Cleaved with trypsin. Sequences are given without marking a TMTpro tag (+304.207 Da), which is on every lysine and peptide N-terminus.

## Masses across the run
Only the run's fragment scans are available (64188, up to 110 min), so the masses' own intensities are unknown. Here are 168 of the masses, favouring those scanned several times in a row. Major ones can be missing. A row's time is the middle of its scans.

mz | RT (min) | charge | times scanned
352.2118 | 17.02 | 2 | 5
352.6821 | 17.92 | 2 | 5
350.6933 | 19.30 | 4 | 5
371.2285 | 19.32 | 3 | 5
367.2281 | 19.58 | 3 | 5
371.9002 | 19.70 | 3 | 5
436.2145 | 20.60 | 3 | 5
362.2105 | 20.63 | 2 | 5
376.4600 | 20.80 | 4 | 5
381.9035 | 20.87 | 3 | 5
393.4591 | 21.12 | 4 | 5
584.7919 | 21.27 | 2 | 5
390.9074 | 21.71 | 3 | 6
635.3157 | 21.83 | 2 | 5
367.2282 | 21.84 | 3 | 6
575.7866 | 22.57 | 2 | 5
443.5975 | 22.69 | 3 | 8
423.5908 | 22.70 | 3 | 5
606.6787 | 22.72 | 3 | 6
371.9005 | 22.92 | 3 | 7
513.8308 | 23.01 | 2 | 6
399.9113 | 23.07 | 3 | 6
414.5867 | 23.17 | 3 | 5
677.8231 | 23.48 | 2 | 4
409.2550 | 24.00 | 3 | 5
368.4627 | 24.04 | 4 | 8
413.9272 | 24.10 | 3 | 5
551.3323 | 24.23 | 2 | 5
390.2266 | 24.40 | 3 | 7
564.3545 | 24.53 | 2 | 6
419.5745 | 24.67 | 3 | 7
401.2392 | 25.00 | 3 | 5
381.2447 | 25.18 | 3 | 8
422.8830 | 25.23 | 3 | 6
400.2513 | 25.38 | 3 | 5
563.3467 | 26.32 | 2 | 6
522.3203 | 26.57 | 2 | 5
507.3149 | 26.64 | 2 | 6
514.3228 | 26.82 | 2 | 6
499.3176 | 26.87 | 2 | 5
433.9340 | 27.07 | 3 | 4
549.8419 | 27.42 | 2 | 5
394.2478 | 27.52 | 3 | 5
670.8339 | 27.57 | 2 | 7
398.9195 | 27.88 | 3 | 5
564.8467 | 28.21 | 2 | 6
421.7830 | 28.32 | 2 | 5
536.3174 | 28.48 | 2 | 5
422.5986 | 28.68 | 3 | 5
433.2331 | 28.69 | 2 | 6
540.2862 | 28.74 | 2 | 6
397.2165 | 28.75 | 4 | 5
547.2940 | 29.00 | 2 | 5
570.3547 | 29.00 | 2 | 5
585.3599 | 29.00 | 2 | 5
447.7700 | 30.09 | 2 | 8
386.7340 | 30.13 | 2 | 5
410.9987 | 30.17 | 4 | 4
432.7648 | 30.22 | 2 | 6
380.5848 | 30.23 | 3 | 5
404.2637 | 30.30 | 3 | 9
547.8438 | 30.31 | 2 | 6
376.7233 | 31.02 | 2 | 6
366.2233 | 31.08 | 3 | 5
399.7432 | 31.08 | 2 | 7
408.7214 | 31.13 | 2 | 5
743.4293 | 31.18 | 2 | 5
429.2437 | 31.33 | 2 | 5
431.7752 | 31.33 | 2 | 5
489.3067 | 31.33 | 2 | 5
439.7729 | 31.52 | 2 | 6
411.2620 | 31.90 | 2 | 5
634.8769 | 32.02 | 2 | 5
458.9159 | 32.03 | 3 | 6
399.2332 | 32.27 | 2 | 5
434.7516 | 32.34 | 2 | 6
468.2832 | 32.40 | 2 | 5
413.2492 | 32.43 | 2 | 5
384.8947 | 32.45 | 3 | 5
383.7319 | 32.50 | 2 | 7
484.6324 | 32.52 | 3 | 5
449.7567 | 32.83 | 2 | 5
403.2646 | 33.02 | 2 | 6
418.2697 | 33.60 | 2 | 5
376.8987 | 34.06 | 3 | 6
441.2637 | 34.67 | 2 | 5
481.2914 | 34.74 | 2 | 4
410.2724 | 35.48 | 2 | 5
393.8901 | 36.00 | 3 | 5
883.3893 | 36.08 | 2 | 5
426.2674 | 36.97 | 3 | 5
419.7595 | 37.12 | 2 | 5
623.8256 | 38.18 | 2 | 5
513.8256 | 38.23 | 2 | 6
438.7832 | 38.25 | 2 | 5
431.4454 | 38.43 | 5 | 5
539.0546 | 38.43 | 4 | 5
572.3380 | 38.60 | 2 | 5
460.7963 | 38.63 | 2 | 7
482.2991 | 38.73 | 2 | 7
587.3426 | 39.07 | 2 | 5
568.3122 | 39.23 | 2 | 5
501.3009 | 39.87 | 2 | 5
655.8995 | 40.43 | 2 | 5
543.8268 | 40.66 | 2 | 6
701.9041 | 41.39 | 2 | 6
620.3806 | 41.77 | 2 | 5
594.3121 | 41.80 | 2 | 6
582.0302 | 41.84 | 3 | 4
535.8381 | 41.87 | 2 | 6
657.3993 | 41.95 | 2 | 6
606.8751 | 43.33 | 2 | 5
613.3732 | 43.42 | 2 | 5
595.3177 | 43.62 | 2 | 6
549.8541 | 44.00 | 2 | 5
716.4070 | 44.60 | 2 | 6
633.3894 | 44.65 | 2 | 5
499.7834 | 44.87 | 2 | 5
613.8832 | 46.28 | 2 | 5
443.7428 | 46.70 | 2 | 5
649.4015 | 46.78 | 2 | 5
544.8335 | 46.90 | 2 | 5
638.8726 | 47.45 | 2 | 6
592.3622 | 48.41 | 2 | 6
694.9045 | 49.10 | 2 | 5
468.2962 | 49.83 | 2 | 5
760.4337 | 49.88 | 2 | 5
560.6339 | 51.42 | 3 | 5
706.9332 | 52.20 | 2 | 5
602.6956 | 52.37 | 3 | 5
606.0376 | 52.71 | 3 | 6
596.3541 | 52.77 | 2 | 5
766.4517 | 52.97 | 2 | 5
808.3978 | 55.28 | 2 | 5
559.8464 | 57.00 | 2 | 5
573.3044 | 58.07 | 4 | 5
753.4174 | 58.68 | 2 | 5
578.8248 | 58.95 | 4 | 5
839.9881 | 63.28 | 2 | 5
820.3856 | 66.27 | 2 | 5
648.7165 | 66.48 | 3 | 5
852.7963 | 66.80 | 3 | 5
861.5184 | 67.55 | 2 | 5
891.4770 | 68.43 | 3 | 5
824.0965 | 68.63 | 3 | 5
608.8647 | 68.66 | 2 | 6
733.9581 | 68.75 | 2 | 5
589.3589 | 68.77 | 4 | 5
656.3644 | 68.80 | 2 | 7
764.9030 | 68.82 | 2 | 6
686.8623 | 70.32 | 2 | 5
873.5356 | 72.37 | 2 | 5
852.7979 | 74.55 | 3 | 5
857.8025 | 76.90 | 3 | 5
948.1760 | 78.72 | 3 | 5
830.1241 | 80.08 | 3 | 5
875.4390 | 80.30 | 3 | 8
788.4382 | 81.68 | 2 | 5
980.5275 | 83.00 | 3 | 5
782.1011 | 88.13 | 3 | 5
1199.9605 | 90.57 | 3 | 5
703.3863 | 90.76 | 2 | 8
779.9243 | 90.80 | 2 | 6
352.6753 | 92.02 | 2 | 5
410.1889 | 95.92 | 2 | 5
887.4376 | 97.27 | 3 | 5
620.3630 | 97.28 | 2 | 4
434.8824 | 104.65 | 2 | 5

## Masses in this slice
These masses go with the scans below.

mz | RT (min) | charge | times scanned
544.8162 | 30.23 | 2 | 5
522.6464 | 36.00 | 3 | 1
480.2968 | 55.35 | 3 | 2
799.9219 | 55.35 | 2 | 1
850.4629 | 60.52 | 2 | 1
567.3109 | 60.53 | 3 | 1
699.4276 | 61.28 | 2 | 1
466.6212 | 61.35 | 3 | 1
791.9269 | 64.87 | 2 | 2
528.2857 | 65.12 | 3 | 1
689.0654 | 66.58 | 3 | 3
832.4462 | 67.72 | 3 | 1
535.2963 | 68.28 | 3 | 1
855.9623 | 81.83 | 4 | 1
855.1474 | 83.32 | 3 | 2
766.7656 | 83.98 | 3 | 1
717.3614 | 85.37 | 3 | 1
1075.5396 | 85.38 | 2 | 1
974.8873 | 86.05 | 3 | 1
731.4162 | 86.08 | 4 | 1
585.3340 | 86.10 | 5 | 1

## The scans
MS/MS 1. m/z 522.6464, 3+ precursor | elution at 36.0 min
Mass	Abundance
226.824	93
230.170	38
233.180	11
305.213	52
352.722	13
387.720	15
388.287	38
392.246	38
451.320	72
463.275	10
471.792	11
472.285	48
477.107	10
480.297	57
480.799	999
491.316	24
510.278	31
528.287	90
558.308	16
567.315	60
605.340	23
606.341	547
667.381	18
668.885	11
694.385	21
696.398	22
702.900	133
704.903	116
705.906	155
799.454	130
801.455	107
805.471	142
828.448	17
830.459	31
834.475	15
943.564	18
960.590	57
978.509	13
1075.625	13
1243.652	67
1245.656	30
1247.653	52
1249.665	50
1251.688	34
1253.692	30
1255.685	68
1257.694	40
Explained peaks: 305.213 intact tag, 352.722 y3-NH3 2+, 392.246 b1, 451.320 y1, 472.285 y6-NH3 2+, 480.799 y6 2+, 491.316 b2, 510.278 int. PAANR, 558.308 b8 2+, 606.341 b3, 943.564 y6-NH3, 960.590 y6, 1075.625 y7
Putative peptide: SVDPAANRK 99%

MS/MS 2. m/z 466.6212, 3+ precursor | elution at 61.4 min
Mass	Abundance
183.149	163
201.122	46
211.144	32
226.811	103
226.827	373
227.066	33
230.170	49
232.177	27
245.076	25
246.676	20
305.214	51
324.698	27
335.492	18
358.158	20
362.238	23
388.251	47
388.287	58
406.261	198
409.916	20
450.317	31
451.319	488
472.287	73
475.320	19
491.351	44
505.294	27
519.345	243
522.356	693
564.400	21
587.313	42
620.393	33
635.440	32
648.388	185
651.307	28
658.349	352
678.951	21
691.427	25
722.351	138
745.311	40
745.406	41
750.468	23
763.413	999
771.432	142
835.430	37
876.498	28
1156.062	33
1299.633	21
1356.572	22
Explained peaks: 227.066 int. ED-H2O, 245.076 int. ED, 305.214 intact tag, 358.158 int. LED, 406.261 b1, 451.319 y1, 491.351 a2, 519.345 b2, 522.356 y2, 620.393 a3, 635.440 y3, 648.388 b3, 745.406 b4-H2O, 750.468 y4, 763.413 b4, 876.498 b5
Putative peptide: TLEDIAK 99%

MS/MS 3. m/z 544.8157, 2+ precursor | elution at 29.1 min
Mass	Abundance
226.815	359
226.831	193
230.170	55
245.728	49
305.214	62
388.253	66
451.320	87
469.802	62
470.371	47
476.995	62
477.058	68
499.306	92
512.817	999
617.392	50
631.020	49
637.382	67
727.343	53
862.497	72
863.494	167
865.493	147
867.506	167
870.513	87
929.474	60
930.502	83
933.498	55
Explained peaks: no ion series assigned
Putative peptide: not identified

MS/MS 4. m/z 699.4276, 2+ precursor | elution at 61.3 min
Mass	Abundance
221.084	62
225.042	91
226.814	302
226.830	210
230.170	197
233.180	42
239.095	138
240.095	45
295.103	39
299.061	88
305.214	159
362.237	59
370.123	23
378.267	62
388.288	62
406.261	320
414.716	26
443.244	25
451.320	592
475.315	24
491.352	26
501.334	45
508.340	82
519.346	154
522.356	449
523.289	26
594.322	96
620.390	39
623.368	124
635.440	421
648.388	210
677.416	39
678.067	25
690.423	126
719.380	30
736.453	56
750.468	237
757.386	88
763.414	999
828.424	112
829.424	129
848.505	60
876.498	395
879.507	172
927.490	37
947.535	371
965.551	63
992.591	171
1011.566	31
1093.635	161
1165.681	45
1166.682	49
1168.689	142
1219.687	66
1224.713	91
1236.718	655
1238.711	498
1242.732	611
Same neutral mass as scan 2, in a different charge state and at about the same time. Shared peaks include scan 2's b2, b3, b4, b5, y1, y2, y3 and y4.
Explained peaks: 305.214 intact tag, 378.267 a1, 406.261 b1, 451.320 y1, 491.352 a2, 501.334 b2-H2O, 519.346 b2, 522.356 y2, 620.390 a3, 635.440 y3, 648.388 b3, 690.423 parent-H2O 2+, 750.468 y4, 763.414 b4, 848.505 a5, 876.498 b5, 879.507 y5, 947.535 b6, 992.591 y6
Putative peptide: TLEDIAK 99%

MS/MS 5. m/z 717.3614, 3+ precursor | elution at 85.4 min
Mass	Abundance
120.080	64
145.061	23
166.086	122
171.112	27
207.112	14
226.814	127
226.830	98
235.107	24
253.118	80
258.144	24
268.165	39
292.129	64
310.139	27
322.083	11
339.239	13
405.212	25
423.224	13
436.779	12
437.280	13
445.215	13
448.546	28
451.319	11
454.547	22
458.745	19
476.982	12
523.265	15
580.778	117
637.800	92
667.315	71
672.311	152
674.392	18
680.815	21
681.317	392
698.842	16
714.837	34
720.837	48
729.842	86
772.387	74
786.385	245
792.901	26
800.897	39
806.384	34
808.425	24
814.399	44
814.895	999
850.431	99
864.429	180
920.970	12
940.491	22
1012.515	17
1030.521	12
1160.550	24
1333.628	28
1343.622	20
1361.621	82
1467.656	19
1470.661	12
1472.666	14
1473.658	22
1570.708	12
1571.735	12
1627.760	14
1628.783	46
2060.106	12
Explained peaks: 120.080 imm F, 145.061 int. GS, 166.086 y1, 171.112 int. LG, 235.107 y2-H2O, 253.118 y2, 258.144 int. IGS, 268.165 int. PLG, 292.129 y3-H2O, 310.139 y3, 405.212 y4-H2O, 423.224 y4, 458.745 b4 2+, 523.265 b5 2+, 580.778 b6 2+, 637.800 b7 2+, 672.311 b8-H2O 2+, 681.317 b8 2+, 720.837 b9-H2O 2+, 729.842 b9 2+, 786.385 b10 2+, 806.384 b11-NH3 2+, 814.895 b11 2+, 864.429 b12 2+, 920.970 b13 2+, 1160.550 b6, 1333.628 a8, 1343.622 b8-H2O, 1361.621 b8, 1628.783 b11
Putative peptide: YRYEEDNSPLGVIGSF 99%

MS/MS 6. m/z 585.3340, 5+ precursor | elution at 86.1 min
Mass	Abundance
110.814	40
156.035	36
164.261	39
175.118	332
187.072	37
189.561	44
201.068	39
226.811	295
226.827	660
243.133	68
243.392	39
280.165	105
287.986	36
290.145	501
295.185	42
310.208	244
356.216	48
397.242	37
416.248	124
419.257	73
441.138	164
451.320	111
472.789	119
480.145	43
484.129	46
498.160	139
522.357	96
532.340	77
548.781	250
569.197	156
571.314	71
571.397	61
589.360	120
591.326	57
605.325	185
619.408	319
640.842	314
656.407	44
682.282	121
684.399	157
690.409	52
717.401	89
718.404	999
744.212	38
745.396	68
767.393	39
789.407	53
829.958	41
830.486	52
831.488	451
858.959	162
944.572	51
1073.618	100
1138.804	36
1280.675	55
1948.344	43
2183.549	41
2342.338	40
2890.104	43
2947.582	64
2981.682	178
Explained peaks: 310.208 y3 2+, 397.242 int. PLSV, 451.320 y1, 522.357 y2, 548.781 b7 2+, 571.314 b2, 605.325 b8 2+, 619.408 y3, 640.842 b9 2+, 656.407 a3, 684.399 b3, 829.958 b13-H2O 2+, 1280.675 b9
Putative peptide: EHIPEADLAPLSVLEQSGLPAK 90%

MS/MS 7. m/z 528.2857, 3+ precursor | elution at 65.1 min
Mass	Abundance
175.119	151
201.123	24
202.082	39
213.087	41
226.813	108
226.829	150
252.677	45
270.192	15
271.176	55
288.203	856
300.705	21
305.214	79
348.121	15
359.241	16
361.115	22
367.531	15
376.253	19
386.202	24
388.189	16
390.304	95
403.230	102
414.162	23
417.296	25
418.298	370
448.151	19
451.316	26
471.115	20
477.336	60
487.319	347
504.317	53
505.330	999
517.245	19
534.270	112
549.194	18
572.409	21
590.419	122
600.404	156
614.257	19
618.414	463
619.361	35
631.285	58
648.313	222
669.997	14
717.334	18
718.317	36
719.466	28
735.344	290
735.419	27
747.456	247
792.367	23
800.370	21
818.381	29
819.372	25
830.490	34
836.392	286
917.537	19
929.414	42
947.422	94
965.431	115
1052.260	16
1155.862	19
Explained peaks: 175.119 y1, 201.123 int. SI, 202.082 int. SN, 270.192 y2-H2O, 271.176 y2-NH3, 288.203 y2, 305.214 intact tag, 361.115 int. NMD, 386.202 y3-NH3, 390.304 a1, 403.230 y3, 418.298 b1, 448.151 int. SNMD, 477.336 a2, 487.319 b2-H2O, 505.330 b2, 517.245 y4-NH3, 534.270 y4, 590.419 a3, 600.404 b3-H2O, 618.414 b3, 631.285 y5-NH3, 648.313 y5, 717.334 y6-H2O, 718.317 y6-NH3, 719.466 a4, 735.344 y6, 747.456 b4, 818.381 y7-H2O, 819.372 y7-NH3, 830.490 b5-H2O, 836.392 y7, 947.422 y8-H2O, 965.431 y8
Putative peptide: ISIETSNMDIR 99%

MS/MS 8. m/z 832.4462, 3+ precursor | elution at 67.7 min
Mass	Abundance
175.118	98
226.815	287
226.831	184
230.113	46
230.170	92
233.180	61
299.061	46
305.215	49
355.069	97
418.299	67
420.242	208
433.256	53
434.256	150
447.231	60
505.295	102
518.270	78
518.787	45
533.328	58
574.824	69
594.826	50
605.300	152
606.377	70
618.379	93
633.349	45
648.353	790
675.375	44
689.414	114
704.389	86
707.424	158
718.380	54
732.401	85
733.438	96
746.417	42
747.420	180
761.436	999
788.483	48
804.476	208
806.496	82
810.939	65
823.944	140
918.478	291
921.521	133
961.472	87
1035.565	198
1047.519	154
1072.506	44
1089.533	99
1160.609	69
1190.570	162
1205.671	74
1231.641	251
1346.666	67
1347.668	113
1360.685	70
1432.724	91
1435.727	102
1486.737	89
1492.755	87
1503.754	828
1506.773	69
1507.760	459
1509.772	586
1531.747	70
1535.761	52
Explained peaks: 175.118 y1, 305.215 intact tag, 418.299 b1, 447.231 y4, 518.270 y5, 605.300 y6, 606.377 b3, 689.414 b4-H2O, 707.424 b4, 718.380 y7, 788.483 b5-H2O, 806.496 b5, 921.521 b6, 961.472 y9, 1035.565 b7, 1072.506 y10-NH3, 1089.533 y10, 1190.570 y11, 1205.671 b9, 1346.666 y13, 1347.668 y13 isotope
Putative peptide: LTSTVDNLGVTQENLSAANSR selected as M+1 90%

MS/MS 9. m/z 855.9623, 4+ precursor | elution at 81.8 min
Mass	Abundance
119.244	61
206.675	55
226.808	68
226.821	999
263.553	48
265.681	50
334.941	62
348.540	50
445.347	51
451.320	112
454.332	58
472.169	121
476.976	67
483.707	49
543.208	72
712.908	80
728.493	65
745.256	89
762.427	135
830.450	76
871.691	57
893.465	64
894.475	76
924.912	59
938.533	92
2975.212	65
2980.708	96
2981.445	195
Explained peaks: no ion series assigned
Putative peptide: no peptide assigned

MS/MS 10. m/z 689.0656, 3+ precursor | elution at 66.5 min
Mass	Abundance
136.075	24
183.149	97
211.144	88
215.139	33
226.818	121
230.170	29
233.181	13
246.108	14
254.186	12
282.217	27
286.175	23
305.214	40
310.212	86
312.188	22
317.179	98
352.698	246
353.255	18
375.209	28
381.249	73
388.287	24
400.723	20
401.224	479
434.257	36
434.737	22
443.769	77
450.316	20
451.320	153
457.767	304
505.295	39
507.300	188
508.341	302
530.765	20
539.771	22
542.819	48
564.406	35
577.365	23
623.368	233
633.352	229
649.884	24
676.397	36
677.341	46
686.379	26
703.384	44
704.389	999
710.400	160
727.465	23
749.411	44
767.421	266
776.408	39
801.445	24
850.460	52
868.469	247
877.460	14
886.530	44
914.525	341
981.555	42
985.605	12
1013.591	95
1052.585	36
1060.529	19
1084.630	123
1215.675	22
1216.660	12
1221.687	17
Explained peaks: 183.149 int. PI-CO, 211.144 int. PI, 215.139 int. IT, 246.108 int. TGS, 286.175 int. AIT, 305.214 intact tag, 310.212 int. PIV, 312.188 y3 2+, 375.209 y5-H2O 2+, 381.249 int. APIV, 434.257 b1, 434.737 y6 2+, 451.320 y1, 505.295 b2, 508.341 y2, 623.368 y3, 633.352 b3, 676.397 a4, 686.379 b4-H2O, 704.389 b4, 710.400 y4, 749.411 y5-H2O, 767.421 y5, 801.445 b5, 850.460 y6-H2O, 868.469 y6, 886.530 a6, 914.525 b6, 981.555 y7, 985.605 a7, 1013.591 b7, 1052.585 y8, 1084.630 b8
Putative peptide: EAQAPIVAITGSN[Deamidated]GK 99%

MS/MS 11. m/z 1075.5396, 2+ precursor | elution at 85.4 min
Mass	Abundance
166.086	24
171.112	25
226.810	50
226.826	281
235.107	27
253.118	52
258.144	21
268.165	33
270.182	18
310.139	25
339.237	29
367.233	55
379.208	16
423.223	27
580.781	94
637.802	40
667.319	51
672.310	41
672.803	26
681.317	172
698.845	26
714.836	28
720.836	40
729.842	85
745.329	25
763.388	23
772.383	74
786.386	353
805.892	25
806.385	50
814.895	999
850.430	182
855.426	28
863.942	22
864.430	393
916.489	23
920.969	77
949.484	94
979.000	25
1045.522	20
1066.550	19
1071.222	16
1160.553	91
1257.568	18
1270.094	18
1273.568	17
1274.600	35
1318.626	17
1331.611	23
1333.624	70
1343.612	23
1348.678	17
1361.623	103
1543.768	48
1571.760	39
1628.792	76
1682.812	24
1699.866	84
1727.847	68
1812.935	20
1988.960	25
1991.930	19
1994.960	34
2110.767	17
Same neutral mass as scan 5, in a different charge state and at about the same time. Shared peaks include scan 5's b11, b11 2+, b12 2+, b13 2+, y1, y2, y3 and y4.
Explained peaks: 166.086 y1, 171.112 int. LG, 235.107 y2-H2O, 253.118 y2, 258.144 int. IGS, 268.165 int. PLG, 270.182 int. LGV, 310.139 y3, 367.233 int. PLGV, 423.223 y4, 672.310 b8-H2O 2+, 672.803 b8-NH3 2+, 681.317 b8 2+, 720.836 b9-H2O 2+, 729.842 b9 2+, 786.386 b10 2+, 805.892 b11-H2O 2+, 806.385 b11-NH3 2+, 814.895 b11 2+, 855.426 b12-H2O 2+, 864.430 b12 2+, 916.489 b4, 920.969 b13 2+, 949.484 b14 2+, 1045.522 b5, 1160.553 b6, 1257.568 b7-NH3, 1274.600 b7, 1333.624 a8, 1343.612 b8-H2O, 1361.623 b8, 1543.768 a10, 1571.760 b10, 1628.792 b11, 1682.812 y15, 1699.866 a12, 1727.847 b12
Putative peptide: YRYEEDNSPLGVIGSF 99%

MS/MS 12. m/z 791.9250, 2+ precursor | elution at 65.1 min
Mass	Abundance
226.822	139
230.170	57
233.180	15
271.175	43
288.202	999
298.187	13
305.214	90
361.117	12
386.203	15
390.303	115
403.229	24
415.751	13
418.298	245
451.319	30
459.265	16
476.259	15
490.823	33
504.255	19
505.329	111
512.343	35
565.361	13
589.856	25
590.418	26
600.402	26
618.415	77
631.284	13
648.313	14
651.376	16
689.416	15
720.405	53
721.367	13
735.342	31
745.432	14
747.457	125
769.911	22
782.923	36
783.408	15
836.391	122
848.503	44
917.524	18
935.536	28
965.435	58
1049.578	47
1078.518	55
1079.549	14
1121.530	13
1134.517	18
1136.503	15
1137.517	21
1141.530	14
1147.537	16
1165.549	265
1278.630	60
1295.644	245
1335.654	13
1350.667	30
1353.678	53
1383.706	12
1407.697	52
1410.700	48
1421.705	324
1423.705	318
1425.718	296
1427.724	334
Same neutral mass as scan 7, at another charge and at about the same time. Shared peaks include that scan's b3, b4, y2, y3, y5, y6, y7 and y8.
Explained peaks: 271.175 y2-NH3, 288.202 y2, 305.214 intact tag, 361.117 int. NMD, 386.203 y3-NH3, 390.303 a1, 403.229 y3, 418.298 b1, 505.329 b2, 590.418 a3, 600.402 b3-H2O, 618.415 b3, 631.284 y5-NH3, 648.313 y5, 735.342 y6, 747.457 b4, 782.923 parent-H2O 2+, 783.408 parent-NH3 2+, 836.391 y7, 848.503 b5, 917.524 b6-H2O, 935.536 b6, 965.435 y8, 1049.578 b7, 1078.518 y9, 1147.537 y10-H2O, 1165.549 y10, 1295.644 b9
Putative peptide: ISIETSNMDIR 99%

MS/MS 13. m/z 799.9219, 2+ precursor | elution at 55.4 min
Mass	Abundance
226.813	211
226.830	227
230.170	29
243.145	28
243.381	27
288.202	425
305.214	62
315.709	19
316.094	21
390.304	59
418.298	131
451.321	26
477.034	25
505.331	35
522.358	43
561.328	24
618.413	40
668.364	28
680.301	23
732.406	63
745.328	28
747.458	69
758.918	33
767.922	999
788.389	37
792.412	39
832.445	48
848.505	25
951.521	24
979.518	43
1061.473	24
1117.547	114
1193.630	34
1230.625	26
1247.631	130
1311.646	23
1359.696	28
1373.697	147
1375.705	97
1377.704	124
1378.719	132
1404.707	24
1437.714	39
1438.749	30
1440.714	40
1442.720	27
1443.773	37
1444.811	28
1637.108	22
Against scan 12, the neutral mass is about 15.99 Da heavier. Shared peaks include scan 12's b1, b2, b3, b4, b5 and y2. Shifted by that mass: scan 12's b9 to 1311.646.
Explained peaks: 288.202 y2, 305.214 intact tag, 390.304 a1, 418.298 b1, 505.331 b2, 618.413 b3, 747.458 b4, 767.922 parent-CH4SO 2+, 788.389 y7-CH4SO, 848.505 b5, 1117.547 y10-CH4SO, 1311.646 b9
Putative peptide: ISIETSNM[Oxidation]DIR 99%

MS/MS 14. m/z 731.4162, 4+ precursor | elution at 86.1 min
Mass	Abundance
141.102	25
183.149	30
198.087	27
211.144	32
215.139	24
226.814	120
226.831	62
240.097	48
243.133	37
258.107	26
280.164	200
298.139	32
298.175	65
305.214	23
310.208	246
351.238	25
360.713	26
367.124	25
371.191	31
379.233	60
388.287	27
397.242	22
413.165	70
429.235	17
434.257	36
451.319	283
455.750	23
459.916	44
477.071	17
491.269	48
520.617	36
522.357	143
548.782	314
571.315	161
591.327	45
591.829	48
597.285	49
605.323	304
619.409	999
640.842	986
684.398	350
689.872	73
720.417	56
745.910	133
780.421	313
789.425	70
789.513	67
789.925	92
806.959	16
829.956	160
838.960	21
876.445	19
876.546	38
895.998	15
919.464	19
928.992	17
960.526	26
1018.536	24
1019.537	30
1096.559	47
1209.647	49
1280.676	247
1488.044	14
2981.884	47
The same neutral mass as scan 6, at another charge and at about the same time. Recurring here: scan 6's b7 2+, b8 2+, b9, b9 2+, y1, y2, y3 and y3 2+.
Explained peaks: 183.149 int. IP-CO, 211.144 int. IP, 215.139 int. LE-CO, 240.097 int. EQ-H2O, 243.133 int. LE, 258.107 int. EQ, 280.164 int. PLS-H2O, 298.139 int. PEA, 298.175 int. PLS, 305.214 intact tag, 310.208 y3 2+, 371.191 int. LEQ, 397.242 int. PLSV, 413.165 int. PEAD, 429.235 int. SVLE, 434.257 b1, 451.319 y1, 455.750 b5 2+, 491.269 b6 2+, 522.357 y2, 548.782 b7 2+, 571.315 b2, 597.285 int. PEADLA, 605.323 b8 2+, 619.409 y3, 640.842 b9 2+, 684.398 b3, 745.910 b11 2+, 780.421 b12-H2O 2+, 789.425 b12 2+, 789.513 y5, 789.925 b12 2+ isotope, 829.956 b13-H2O 2+, 838.960 b13 2+, 876.546 y6, 1096.559 b7, 1209.647 b8, 1280.676 b9
Putative peptide: EHIPEADLAPLSVLEQSGLPAK 99%

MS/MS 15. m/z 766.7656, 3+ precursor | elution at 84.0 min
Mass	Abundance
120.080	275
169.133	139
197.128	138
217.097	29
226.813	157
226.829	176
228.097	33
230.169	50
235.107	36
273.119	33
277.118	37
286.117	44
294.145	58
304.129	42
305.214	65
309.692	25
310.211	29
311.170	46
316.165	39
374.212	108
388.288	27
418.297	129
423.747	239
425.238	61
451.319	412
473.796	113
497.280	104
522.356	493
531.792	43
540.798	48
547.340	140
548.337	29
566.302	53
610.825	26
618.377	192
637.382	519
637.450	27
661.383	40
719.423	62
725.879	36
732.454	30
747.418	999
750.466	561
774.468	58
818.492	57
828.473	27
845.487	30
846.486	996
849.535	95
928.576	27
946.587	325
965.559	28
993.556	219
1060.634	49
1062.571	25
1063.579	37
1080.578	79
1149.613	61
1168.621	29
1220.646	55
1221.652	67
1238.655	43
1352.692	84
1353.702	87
Explained peaks: 120.080 imm F, 169.133 int. PV-CO, 197.128 int. PV, 217.097 int. FS-H2O, 235.107 int. FS, 273.119 int. SAN, 305.214 intact tag, 310.211 int. PVL, 311.170 int. NPV, 418.297 b1, 425.238 int. PVLD, 451.319 y1, 473.796 y6 2+, 522.356 y2, 547.340 b2, 618.377 b3, 637.382 y3, 719.423 a4, 732.454 y4-H2O, 747.418 b4, 750.466 y4, 818.492 a5, 828.473 b5-H2O, 846.486 b5, 849.535 y5, 928.576 y6-H2O, 946.587 y6, 965.559 a6, 993.556 b6, 1060.634 y7, 1062.571 b7-H2O, 1080.578 b7, 1149.613 b8-H2O, 1220.646 b9-H2O, 1221.652 b9-H2O isotope, 1238.655 b9, 1352.692 b10, 1353.702 b10 isotope
Putative peptide: IEAEVFSSANPVLDAK 99%

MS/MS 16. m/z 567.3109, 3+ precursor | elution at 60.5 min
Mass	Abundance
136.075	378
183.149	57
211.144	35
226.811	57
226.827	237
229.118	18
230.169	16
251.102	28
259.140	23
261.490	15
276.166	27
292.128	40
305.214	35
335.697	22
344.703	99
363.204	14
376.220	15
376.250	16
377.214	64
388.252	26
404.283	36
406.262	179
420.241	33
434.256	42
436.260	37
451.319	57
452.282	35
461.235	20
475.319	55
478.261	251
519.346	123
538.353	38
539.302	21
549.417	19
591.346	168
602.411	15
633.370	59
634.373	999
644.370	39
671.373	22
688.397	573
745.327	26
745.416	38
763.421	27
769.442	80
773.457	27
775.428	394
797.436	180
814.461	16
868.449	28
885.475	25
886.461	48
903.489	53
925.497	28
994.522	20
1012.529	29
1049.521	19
Explained peaks: 136.075 imm Y, 183.149 int. PL-CO, 211.144 int. PL, 229.118 int. LD, 259.140 y2-NH3, 276.166 y2, 292.128 int. YQ, 305.214 intact tag, 335.697 y6-H2O 2+, 344.703 y6 2+, 377.214 y3, 406.262 b1, 461.235 y4-NH3, 478.261 y4, 519.346 b2, 591.346 y5, 634.373 b3, 671.373 y6-NH3, 688.397 y6, 769.442 a4, 775.428 y7, 797.436 b4, 885.475 y8-H2O, 886.461 y8-NH3, 903.489 y8, 925.497 b5, 994.522 b6-H2O, 1012.529 b6, 1049.521 y9-NH3
Putative peptide: TLDYQSPLTTTR 99%

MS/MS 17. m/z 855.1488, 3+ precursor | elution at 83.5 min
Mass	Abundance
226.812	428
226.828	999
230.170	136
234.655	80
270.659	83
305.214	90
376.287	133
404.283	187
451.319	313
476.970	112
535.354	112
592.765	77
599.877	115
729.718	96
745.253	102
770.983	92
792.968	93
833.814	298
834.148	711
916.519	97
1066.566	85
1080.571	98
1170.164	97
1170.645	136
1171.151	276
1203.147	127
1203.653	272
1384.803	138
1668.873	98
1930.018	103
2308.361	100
Explained peaks: 305.214 intact tag, 376.287 a1, 404.283 b1, 451.319 y1, 535.354 y3 2+, 599.877 y4 2+, 792.968 y8 2+, 833.814 parent-CH4SO 3+, 834.148 parent-CH4SO 3+ isotope, 1080.571 b7, 1384.803 y6
Putative peptide: VM[Oxidation]EIADTVADEWKK 99%

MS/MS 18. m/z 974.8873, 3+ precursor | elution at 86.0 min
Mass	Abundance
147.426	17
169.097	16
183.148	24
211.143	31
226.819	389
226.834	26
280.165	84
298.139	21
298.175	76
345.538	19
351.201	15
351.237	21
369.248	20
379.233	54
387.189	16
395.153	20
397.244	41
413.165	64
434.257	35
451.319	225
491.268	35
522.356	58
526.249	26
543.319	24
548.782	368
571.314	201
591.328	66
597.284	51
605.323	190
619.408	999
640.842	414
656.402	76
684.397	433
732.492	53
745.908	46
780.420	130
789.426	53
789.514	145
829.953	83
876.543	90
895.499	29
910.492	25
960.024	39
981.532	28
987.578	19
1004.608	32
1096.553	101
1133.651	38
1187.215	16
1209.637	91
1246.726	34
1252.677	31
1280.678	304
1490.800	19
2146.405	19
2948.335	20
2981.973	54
Same neutral mass as scan 14, in a different charge state and at about the same time. Recurring here: that scan's b9 2+, b11 2+, b12 2+, y1, y2, y3, y5 and y6.
Explained peaks: 169.097 int. AP, 183.148 int. IP-CO, 211.143 int. IP, 280.165 int. PLS-H2O, 298.139 int. PEA, 298.175 int. PLS, 397.244 int. PLSV, 413.165 int. PEAD, 434.257 b1, 451.319 y1, 491.268 b6 2+, 522.356 y2, 526.249 int. PEADL, 543.319 a2, 548.782 b7 2+, 571.314 b2, 597.284 int. PEADLA, 605.323 b8 2+, 619.408 y3, 640.842 b9 2+, 656.402 a3, 684.397 b3, 732.492 y4, 745.908 b11 2+, 780.420 b12-H2O 2+, 789.426 b12 2+, 789.514 y5, 829.953 b13-H2O 2+, 876.543 y6, 895.499 b14 2+, 910.492 b5, 960.024 b15 2+, 981.532 b6, 987.578 y7-NH3, 1004.608 y7, 1096.553 b7, 1133.651 y8, 1209.637 b8, 1246.726 y9, 1252.677 a9, 1280.678 b9, 1490.800 b11
Putative peptide: EHIPEADLAPLSVLEQSGLPAK 99%

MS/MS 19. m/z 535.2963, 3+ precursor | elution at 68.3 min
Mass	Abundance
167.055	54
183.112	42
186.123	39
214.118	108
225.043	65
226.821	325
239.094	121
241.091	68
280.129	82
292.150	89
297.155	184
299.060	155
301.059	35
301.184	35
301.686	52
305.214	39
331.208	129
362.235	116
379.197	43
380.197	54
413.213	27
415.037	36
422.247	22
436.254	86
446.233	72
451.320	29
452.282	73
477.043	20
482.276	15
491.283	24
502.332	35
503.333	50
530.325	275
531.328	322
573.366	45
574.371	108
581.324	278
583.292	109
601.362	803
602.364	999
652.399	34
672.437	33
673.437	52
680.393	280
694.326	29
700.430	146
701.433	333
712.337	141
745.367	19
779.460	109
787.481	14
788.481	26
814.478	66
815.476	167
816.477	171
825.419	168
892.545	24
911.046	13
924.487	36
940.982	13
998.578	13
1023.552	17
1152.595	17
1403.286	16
Explained peaks: 292.150 y5 2+, 305.214 intact tag, 331.208 y3, 413.213 y7 2+, 446.233 y4, 452.282 b1, 581.324 b2, 583.292 y5, 652.399 a3, 680.393 b3, 694.326 y6-H2O, 712.337 y6, 779.460 b4, 825.419 y7, 892.545 b5, 924.487 y8, 1023.552 y9, 1152.595 y10
Putative peptide: FEVVLEHN[Deamidated]GVR 99%

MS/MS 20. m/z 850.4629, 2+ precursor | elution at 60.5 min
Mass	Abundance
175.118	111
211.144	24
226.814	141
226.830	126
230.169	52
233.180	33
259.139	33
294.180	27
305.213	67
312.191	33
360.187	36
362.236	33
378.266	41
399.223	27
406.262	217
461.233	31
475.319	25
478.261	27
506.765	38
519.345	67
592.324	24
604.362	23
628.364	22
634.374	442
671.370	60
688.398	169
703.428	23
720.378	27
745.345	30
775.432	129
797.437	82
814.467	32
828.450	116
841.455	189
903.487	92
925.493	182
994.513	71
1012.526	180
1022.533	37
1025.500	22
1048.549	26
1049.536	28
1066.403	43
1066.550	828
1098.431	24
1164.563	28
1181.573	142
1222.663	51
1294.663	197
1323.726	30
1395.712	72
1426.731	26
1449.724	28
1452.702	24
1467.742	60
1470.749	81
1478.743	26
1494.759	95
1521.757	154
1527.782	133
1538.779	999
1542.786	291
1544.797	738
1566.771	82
The same neutral mass as scan 16, at another charge and at about the same time. The peaks in common include scan 16's b3, b4, b5, b6, y4, y6, y7 and y8.
Explained peaks: 175.118 y1, 211.144 int. PL, 259.139 y2-NH3, 294.180 int. PLT-H2O, 305.213 intact tag, 312.191 int. PLT, 360.187 y3-NH3, 378.266 a1, 399.223 int. SPLT, 406.262 b1, 461.233 y4-NH3, 478.261 y4, 519.345 b2, 634.374 b3, 671.370 y6-NH3, 688.398 y6, 775.432 y7, 797.437 b4, 841.455 parent-H2O 2+, 903.487 y8, 925.493 b5, 994.513 b6-H2O, 1012.526 b6, 1048.549 y9-H2O, 1066.550 y9, 1181.573 y10, 1222.663 b8, 1294.663 y11
Putative peptide: TLDYQSPLTTTR 99%

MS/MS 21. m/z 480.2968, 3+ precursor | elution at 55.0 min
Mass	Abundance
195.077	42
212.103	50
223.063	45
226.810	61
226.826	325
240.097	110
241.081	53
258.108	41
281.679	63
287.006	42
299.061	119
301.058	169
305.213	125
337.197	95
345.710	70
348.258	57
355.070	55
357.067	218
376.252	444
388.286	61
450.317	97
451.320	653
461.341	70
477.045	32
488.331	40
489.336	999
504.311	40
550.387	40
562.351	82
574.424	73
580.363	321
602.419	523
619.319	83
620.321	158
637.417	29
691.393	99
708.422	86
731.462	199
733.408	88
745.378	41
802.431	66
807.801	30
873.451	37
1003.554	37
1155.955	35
Explained peaks: 240.097 int. EQ-H2O, 258.108 int. EQ, 281.679 y2-H2O 2+, 305.213 intact tag, 345.710 y3-H2O 2+, 348.258 a1, 376.252 b1, 451.320 y1, 461.341 a2, 489.336 b2, 562.351 y2-H2O, 574.424 a3, 580.363 y2, 602.419 b3, 691.393 y3-NH3, 708.422 y3, 731.462 b4
Putative peptide: ALIEQEK 98%

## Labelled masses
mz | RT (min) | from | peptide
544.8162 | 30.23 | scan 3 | unknown
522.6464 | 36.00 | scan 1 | SVDPAANRK
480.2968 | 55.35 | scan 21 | ALIEQEK
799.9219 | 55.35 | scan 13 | ISIETSNM[Oxidation]DIR
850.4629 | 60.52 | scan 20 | TLDYQSPLTTTR
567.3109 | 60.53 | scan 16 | TLDYQSPLTTTR
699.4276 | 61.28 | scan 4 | TLEDIAK
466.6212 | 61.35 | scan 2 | TLEDIAK
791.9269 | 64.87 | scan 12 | ISIETSNMDIR
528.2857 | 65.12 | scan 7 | ISIETSNMDIR
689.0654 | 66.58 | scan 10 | EAQAPIVAITGSN[Deamidated]GK
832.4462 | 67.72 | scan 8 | LTSTVDNLGVTQENLSAANSR selected as M+1
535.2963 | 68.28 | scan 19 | FEVVLEHN[Deamidated]GVR
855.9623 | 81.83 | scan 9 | unknown
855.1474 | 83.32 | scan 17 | VM[Oxidation]EIADTVADEWKK
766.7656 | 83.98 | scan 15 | IEAEVFSSANPVLDAK
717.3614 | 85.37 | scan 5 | YRYEEDNSPLGVIGSF
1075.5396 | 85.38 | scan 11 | YRYEEDNSPLGVIGSF
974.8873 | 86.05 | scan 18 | EHIPEADLAPLSVLEQSGLPAK
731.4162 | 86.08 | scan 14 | EHIPEADLAPLSVLEQSGLPAK
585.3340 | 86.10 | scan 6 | EHIPEADLAPLSVLEQSGLPAK